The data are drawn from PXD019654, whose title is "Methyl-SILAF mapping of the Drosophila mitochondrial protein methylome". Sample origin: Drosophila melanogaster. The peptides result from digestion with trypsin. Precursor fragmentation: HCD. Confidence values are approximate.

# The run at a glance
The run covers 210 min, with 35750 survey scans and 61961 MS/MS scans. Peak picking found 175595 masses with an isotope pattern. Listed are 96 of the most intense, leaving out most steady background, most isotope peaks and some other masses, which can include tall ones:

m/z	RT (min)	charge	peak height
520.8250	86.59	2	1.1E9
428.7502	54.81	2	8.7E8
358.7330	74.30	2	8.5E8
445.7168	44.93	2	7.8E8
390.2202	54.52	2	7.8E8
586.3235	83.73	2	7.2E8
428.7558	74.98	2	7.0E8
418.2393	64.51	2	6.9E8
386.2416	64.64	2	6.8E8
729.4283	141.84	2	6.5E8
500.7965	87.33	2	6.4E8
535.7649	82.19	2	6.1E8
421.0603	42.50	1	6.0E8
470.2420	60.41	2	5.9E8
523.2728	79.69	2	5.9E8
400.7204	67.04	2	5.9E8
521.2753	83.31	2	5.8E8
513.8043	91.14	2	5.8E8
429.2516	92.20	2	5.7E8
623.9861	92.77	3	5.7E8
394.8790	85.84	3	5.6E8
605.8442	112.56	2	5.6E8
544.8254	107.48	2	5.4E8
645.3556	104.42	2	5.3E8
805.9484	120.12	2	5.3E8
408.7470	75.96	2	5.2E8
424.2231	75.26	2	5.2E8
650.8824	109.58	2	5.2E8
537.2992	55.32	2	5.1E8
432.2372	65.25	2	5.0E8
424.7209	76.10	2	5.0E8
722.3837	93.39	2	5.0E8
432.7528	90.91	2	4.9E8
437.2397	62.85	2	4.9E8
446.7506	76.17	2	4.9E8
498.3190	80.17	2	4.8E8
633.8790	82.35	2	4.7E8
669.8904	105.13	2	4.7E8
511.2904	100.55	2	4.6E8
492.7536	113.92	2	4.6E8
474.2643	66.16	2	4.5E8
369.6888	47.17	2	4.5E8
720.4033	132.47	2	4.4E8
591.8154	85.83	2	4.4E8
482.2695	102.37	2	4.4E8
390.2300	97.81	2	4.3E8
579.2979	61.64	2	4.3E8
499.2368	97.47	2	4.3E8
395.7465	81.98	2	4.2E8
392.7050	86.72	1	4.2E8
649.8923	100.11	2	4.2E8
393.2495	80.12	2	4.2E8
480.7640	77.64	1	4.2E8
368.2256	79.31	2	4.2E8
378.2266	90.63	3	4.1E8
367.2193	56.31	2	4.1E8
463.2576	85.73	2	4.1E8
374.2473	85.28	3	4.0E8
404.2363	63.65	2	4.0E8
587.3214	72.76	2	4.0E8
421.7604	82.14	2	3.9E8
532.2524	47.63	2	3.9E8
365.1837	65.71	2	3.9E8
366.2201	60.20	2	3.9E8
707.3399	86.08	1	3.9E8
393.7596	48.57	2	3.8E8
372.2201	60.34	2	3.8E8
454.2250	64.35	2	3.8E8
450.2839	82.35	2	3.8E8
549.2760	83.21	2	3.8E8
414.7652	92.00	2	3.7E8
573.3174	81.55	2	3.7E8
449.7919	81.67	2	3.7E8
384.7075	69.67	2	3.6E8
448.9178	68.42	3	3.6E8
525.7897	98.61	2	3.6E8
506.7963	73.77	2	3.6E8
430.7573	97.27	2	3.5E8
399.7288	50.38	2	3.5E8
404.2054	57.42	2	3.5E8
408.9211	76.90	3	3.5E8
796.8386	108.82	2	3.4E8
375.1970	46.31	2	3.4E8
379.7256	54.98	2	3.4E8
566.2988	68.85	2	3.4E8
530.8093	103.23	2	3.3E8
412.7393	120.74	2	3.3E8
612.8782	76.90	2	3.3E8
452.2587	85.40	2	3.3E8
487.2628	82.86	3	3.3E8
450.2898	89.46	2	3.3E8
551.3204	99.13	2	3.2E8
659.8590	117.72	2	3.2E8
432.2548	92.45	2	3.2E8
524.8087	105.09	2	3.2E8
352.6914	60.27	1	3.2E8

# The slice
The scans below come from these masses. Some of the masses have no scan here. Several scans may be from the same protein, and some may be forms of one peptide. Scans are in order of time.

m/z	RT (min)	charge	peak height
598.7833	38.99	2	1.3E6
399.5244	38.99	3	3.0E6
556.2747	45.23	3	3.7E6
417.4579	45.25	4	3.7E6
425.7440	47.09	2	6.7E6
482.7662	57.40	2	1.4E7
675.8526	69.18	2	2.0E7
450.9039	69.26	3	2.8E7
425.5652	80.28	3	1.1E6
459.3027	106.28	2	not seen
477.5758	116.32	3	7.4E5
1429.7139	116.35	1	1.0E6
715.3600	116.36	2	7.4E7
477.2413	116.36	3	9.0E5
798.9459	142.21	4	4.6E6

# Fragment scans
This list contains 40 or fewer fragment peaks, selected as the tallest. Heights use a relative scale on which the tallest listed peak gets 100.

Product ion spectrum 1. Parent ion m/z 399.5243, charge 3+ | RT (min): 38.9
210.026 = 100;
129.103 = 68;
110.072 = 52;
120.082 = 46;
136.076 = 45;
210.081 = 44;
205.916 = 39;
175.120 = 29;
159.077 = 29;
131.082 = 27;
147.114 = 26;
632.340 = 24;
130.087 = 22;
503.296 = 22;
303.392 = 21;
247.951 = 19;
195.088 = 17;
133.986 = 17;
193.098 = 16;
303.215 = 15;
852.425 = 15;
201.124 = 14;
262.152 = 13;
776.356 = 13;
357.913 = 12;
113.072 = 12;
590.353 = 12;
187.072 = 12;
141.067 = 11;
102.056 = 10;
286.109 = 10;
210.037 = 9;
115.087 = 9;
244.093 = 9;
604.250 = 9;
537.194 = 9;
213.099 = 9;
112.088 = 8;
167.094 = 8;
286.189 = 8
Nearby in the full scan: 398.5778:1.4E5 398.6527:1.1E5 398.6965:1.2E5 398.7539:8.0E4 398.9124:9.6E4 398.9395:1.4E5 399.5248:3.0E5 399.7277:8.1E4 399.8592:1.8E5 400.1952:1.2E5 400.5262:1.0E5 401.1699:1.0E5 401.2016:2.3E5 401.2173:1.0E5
Possible sequences:
1) GTDAGYEAERK, very strong
Source protein: Trifunctional enzyme subunit alpha, mitochondrial (Mtpalpha, Q9V397)
Fragment matches: E immonium (102.056), R-17 immonium (112.088), y1-18 (129.103), y1-17 (130.087), a2 (131.082), Y immonium (136.076), b2-18 (141.067), y1 (147.114), b2 (159.077), DAG internal (244.093), y2-17 (286.189), y2 (303.215), y4 (503.296), y5 (632.340), y7 (852.425)

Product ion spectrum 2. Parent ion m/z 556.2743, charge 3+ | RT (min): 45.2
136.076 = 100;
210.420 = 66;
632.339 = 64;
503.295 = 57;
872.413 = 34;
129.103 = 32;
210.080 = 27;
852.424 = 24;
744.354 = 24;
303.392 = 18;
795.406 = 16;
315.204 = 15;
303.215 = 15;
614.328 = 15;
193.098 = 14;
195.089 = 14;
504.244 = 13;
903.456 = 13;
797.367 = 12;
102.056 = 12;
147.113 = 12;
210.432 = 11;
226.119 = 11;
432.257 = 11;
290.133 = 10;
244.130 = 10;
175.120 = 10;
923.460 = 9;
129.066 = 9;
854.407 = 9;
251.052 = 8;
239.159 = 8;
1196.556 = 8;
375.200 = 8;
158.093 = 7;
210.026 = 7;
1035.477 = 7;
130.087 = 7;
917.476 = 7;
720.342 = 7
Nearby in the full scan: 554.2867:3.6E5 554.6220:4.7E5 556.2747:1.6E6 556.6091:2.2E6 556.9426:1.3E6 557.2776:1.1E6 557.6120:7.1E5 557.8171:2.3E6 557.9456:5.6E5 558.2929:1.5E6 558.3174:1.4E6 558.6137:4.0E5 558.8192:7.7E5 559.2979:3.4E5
Against scan 1, the neutral mass is about 470.25 Da heavier. Shared peaks include scan 1's y1, y2, y4, y5 and y7.
Possible sequences:
1) AGVDKGTDAGYEAERK, very strong
Source protein: Trifunctional enzyme subunit alpha, mitochondrial (Mtpalpha, Q9V397)
Fragment matches: E immonium (102.056), b2 (129.066), y1-18 (129.103), y1-17 (130.087), Y immonium (136.076), y1 (147.113), DK internal (244.130), y2 (303.215), y3 (432.257), y4 (503.295), y5-18 (614.328), y5 (632.339), y13^2 (720.342), b8 (744.354), y6 (795.406), y7 (852.424), b10-18 (854.407), b10 (872.413), y8 (923.460), b11 (1035.477), y11 (1196.556)

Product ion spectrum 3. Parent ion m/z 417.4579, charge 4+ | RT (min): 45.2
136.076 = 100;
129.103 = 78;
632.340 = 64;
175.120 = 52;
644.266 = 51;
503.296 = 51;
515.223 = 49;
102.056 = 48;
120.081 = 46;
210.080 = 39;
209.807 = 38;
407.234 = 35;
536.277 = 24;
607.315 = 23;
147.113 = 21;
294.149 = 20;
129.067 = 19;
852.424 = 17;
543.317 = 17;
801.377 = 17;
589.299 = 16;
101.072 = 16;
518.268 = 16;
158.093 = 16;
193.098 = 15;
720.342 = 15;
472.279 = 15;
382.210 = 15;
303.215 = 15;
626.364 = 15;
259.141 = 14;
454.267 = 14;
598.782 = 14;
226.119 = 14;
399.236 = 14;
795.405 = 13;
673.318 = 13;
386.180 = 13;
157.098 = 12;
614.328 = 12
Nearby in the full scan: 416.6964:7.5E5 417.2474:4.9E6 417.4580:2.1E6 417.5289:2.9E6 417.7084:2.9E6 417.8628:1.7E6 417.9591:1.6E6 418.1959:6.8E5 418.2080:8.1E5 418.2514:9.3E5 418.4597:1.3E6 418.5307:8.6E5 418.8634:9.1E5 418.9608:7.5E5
Same neutral mass as scan 2, in a different charge state and at about the same time. Shared peaks include scan 2's b2, y1, y2, y4, y5, y6, y7 and y13^2.
Possible sequences:
1) AGVDKGTDAGYEAERK, very strong
Source protein: Trifunctional enzyme subunit alpha, mitochondrial (Mtpalpha, Q9V397)
Fragment matches: a2 (101.072), E immonium (102.056), b2 (129.067), y1-18 (129.103), Y immonium (136.076), y1 (147.113), y2 (303.215), y4 (503.296), y11^2 (598.782), y5-18 (614.328), y5 (632.340), y13^2 (720.342), y6 (795.405), y7 (852.424)
Probably mixed in: NRDEEAELM(+15.99)K (3+, m/z 417.53): y2 (294.149), b3 (386.180), y3 (407.234), b4 (515.223), y4 (536.277), y5 (607.315), b5 (644.266)

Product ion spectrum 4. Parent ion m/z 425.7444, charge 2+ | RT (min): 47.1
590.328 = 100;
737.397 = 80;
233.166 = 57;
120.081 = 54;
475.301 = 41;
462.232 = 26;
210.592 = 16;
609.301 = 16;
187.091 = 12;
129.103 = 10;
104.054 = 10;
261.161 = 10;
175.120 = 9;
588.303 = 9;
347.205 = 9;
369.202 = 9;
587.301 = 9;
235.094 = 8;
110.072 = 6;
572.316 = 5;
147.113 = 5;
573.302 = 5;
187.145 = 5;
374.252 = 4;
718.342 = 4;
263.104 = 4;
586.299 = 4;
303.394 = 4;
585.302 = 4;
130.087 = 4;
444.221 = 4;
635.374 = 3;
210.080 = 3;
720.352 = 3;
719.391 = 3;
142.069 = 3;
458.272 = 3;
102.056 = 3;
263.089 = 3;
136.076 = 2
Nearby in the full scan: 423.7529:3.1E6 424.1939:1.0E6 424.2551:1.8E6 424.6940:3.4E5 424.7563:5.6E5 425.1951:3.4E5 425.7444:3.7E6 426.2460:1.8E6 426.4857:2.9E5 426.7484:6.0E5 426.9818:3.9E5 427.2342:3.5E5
Possible sequences:
1) IFDTARK, very strong
Source protein: Trifunctional enzyme subunit alpha, mitochondrial (Mtpalpha, Q9V397)
Fragment matches: F immonium (120.081), y1-18 (129.103), y1-17 (130.087), y1 (147.113), a2 (233.166), b2 (261.161), FD internal (263.104), y6^2 (369.202), y3 (374.252), DTAR internal (444.221), y4-17 (458.272), y4 (475.301), y5-18 (572.316), y5-17 (573.302), y5 (590.328), y6-18 (719.391), y6 (737.397)

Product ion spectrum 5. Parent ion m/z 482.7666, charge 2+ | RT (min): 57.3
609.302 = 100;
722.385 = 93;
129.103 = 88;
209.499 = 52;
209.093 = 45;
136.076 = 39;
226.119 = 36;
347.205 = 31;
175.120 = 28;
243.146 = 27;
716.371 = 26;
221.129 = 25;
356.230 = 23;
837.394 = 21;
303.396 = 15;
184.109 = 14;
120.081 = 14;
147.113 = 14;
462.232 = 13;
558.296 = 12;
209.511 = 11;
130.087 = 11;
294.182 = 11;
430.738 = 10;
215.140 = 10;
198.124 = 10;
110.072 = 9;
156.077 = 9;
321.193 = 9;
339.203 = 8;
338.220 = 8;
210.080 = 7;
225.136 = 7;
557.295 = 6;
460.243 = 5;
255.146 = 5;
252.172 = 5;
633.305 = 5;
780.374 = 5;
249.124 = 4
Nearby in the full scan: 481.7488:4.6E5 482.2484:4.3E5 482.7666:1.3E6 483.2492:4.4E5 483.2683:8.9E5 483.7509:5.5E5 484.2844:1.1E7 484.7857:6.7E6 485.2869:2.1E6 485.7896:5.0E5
Possible sequences:
1) NKIFDTAR, strong
Source protein: Trifunctional enzyme subunit alpha, mitochondrial (Mtpalpha, Q9V397)
Fragment matches: F immonium (120.081), y1 (175.120), b2-18 (225.136), b2-17 (226.119), b2 (243.146), b3-18 (338.220), b3-17 (339.203), y3 (347.205), b3 (356.230), y4 (462.232), y5 (609.302), y6 (722.385)

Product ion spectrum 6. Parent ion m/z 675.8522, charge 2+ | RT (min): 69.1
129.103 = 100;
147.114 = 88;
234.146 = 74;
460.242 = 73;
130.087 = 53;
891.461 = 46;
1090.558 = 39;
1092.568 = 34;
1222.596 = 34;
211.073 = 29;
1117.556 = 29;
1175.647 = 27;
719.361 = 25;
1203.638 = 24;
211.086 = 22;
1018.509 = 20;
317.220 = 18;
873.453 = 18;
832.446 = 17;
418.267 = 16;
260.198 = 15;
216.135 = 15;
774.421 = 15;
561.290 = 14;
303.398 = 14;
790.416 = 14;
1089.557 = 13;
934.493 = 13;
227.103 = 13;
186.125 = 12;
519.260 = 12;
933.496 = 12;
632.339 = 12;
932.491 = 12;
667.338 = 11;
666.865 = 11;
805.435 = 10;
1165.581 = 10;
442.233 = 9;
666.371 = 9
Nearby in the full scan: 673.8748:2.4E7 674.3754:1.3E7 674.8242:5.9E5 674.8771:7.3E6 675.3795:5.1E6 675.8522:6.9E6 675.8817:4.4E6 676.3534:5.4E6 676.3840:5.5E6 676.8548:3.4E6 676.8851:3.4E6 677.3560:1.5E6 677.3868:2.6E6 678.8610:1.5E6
Possible sequences:
1) KGFGELSATPESK, very strong
Source protein: Trifunctional enzyme subunit alpha, mitochondrial (Mtpalpha, Q9V397)
Fragment matches: y1-18 (129.103), y1-17 (130.087), y1 (147.114), b2 (186.125), y2-18 (216.135), PE internal (227.103), y2 (234.146), y4-18 (442.233), y4 (460.242), b5 (519.260), y5 (561.290), b6 (632.339), parent-17^2 (667.338), b8 (790.416), y8 (832.446), b9-18 (873.453), b9 (891.461), y10 (1018.509), a11 (1089.557), b11 (1117.556), y11 (1165.581), y12 (1222.596)

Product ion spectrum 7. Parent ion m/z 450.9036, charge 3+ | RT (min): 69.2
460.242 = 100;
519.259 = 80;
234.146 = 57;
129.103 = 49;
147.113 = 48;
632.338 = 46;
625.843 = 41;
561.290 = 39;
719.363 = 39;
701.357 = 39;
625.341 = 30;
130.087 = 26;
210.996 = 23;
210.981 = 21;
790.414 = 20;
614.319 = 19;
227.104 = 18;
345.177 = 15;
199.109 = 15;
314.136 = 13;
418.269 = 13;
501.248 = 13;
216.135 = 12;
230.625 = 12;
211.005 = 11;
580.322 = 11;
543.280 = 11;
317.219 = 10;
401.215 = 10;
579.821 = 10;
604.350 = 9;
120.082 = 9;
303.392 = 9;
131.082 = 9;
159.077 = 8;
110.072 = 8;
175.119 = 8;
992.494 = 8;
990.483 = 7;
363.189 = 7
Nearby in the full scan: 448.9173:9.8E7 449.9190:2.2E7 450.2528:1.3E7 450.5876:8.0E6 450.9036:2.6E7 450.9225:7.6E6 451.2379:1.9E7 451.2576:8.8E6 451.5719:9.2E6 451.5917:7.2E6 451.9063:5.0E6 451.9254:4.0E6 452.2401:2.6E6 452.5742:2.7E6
Same neutral mass as scan 6, in a different charge state and at about the same time. Recurring here: that scan's b5, b6, b8, y1, y2, y4 and y5.
Possible sequences:
1) KGFGELSATPESK, very strong
Source protein: Trifunctional enzyme subunit alpha, mitochondrial (Mtpalpha, Q9V397)
Fragment matches: F immonium (120.082), y1-18 (129.103), y1-17 (130.087), SA-28 internal (131.082), y1 (147.113), SA internal (159.077), TP internal (199.109), y2-18 (216.135), PE internal (227.104), y4^2 (230.625), y2 (234.146), PES internal (314.136), y3-18 (345.177), y3 (363.189), y4 (460.242), b5-18 (501.248), b5 (519.259), y5-18 (543.280), y5 (561.290), a6 (604.350), b6 (632.338), b8 (790.414)

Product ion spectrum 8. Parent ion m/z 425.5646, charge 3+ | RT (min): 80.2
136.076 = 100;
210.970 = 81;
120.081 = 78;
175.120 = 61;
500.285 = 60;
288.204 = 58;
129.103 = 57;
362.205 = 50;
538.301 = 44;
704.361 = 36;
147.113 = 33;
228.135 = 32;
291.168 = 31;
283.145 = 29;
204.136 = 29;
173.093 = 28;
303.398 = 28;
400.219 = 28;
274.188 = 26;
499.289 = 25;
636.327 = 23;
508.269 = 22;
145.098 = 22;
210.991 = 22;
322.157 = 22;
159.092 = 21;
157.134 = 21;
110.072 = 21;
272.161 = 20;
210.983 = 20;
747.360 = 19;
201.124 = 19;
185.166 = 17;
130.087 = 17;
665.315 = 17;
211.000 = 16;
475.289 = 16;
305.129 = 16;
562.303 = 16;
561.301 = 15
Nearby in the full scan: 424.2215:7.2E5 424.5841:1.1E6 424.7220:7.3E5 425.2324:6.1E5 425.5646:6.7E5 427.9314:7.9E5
Possible sequences:
1) TAVQVANDLASGK selected as M+1, very strong
Source protein: Trifunctional enzyme subunit alpha, mitochondrial (Mtpalpha, Q9V397)
Fragment matches: y1-18 (129.103), y1-17 (130.087), a2 (145.098), y1 (147.113), b2 (173.093), y2 (204.136), b3 (272.161), y3 (291.168), y4 (362.205), b4 (400.219), y5 (475.289), b5 (499.289), y7 (704.361)

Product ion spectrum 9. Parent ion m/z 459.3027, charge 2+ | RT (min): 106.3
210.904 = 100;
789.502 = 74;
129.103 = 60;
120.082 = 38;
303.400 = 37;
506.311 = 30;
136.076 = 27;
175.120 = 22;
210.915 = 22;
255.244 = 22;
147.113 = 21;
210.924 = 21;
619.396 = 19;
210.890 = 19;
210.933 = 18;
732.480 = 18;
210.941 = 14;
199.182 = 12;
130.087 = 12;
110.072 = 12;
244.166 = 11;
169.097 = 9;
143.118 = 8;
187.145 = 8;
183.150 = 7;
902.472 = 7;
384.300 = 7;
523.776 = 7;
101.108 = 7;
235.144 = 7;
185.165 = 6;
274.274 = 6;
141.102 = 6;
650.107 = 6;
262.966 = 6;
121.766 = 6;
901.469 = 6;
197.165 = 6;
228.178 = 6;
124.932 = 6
Possible sequences:
1) KGLIALFR, very strong
Source protein: Trifunctional enzyme subunit alpha, mitochondrial (Mtpalpha, Q9V397)
Fragment matches: a1 (101.108), F immonium (120.082), b2-17 (169.097), y1 (175.120), y4 (506.311), y5 (619.396), y6 (732.480), y7 (789.502)

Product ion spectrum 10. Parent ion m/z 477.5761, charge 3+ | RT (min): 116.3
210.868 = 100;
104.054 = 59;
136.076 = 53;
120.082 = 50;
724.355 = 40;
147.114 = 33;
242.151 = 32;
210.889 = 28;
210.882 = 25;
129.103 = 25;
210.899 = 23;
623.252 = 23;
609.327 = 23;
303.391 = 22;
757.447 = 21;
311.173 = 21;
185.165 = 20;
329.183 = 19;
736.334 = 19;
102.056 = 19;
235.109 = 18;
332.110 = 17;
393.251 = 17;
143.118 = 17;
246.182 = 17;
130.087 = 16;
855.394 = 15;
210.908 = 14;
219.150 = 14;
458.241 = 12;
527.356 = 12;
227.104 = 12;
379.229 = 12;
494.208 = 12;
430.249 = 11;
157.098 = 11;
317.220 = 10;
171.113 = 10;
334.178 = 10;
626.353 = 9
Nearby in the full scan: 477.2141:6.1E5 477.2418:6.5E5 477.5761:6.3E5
Possible sequences:
1) IQSFVMDTDFVK selected as M+1, very strong
Source protein: Trifunctional enzyme subunit alpha, mitochondrial (Mtpalpha, Q9V397)
Fragment matches: M immonium (104.054), F immonium (120.082), y1-18 (129.103), y1-17 (130.087), y1 (147.114), b2 (242.151), y2 (246.182), b3-18 (311.173), b3 (329.183), DTD internal (332.110), SFV internal (334.178), y3 (393.251), b4-18 (458.241), y5 (609.327), y6 (724.355), y7 (855.394)

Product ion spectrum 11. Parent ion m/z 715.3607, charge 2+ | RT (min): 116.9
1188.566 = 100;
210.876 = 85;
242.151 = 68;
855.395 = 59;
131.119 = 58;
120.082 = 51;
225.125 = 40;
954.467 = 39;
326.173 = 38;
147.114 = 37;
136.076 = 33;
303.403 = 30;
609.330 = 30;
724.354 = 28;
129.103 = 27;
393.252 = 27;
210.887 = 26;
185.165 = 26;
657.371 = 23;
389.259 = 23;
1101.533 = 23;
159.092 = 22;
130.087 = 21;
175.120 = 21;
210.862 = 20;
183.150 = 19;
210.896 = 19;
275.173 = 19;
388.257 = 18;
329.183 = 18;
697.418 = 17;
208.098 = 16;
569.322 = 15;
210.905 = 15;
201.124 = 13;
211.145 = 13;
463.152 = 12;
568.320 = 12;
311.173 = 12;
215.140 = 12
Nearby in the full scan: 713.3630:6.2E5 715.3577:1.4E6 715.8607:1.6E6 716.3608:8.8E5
Possible sequences:
1) IQSFVMDTDFVK, very strong
Source protein: Trifunctional enzyme subunit alpha, mitochondrial (Mtpalpha, Q9V397)
Fragment matches: F immonium (120.082), y1-18 (129.103), y1-17 (130.087), y1 (147.114), b2-17 (225.125), b2 (242.151), b3-18 (311.173), b3 (329.183), y3 (393.252), MDTD internal (463.152), y5 (609.330), y6 (724.354), y7 (855.395), y8 (954.467), y9 (1101.533), y10 (1188.566)

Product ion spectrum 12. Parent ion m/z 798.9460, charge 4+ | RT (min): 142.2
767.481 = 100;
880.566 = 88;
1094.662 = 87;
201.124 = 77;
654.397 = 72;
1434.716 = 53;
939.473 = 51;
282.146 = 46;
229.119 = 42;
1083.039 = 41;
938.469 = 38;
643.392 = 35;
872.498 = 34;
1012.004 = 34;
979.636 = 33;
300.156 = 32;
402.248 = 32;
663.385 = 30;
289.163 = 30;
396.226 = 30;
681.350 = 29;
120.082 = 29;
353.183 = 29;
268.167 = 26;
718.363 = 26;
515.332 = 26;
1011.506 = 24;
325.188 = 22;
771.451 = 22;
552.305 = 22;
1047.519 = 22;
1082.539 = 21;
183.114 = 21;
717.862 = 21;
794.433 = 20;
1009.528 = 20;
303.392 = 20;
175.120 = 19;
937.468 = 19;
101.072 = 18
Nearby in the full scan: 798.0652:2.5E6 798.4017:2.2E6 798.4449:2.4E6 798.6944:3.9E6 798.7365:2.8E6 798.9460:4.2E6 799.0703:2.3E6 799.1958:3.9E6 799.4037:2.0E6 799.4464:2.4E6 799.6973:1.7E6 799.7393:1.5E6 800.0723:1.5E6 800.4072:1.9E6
Possible sequences:
1) RLGIVDLLVDPLGPGLQPAEQNTIEYLEK selected as M+2, strong
Source protein: Trifunctional enzyme subunit alpha, mitochondrial (Mtpalpha, Q9V397)
Fragment matches: Q immonium (101.072), PLG internal (268.167), LGPG internal (325.188), PGLQ internal (396.226), y4 (552.305), b6 (654.397), y5 (681.350), y12^2 (717.862), y12^2 13C (718.363), b7 (767.481), y6 (794.433), b8 (880.566), b9 (979.636), y8 (1009.528), b10 (1094.662), y12 (1434.716)

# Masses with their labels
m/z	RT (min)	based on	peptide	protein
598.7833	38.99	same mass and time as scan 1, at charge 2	GTDAGYEAERK	Mtpalpha
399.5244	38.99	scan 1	GTDAGYEAERK	Mtpalpha
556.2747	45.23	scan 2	AGVDKGTDAGYEAERK	Mtpalpha
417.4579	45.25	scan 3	AGVDKGTDAGYEAERK	Mtpalpha
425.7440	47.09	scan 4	IFDTARK	Mtpalpha
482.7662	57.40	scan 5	NKIFDTAR	Mtpalpha
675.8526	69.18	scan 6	KGFGELSATPESK	Mtpalpha
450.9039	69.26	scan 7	KGFGELSATPESK	Mtpalpha
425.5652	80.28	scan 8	TAVQVANDLASGK selected as M+1	Mtpalpha
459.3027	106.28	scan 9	KGLIALFR	Mtpalpha
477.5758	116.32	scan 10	IQSFVMDTDFVK selected as M+1	Mtpalpha
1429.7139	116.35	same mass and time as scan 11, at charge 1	IQSFVMDTDFVK	Mtpalpha
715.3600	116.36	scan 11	IQSFVMDTDFVK	Mtpalpha
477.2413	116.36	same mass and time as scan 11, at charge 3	IQSFVMDTDFVK	Mtpalpha
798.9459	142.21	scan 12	RLGIVDLLVDPLGPGLQPAEQNTIEYLEK selected as M+2	Mtpalpha

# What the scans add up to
- Scans 1, 2, 3, 4, 5, 6, 7, 8, 9, 10, 11 and 12: 9 peptides of Trifunctional enzyme subunit alpha, mitochondrial (Mtpalpha, Q9V397). These scans cover residues 225-266, 280-300 and 322-356 of its 783 residues.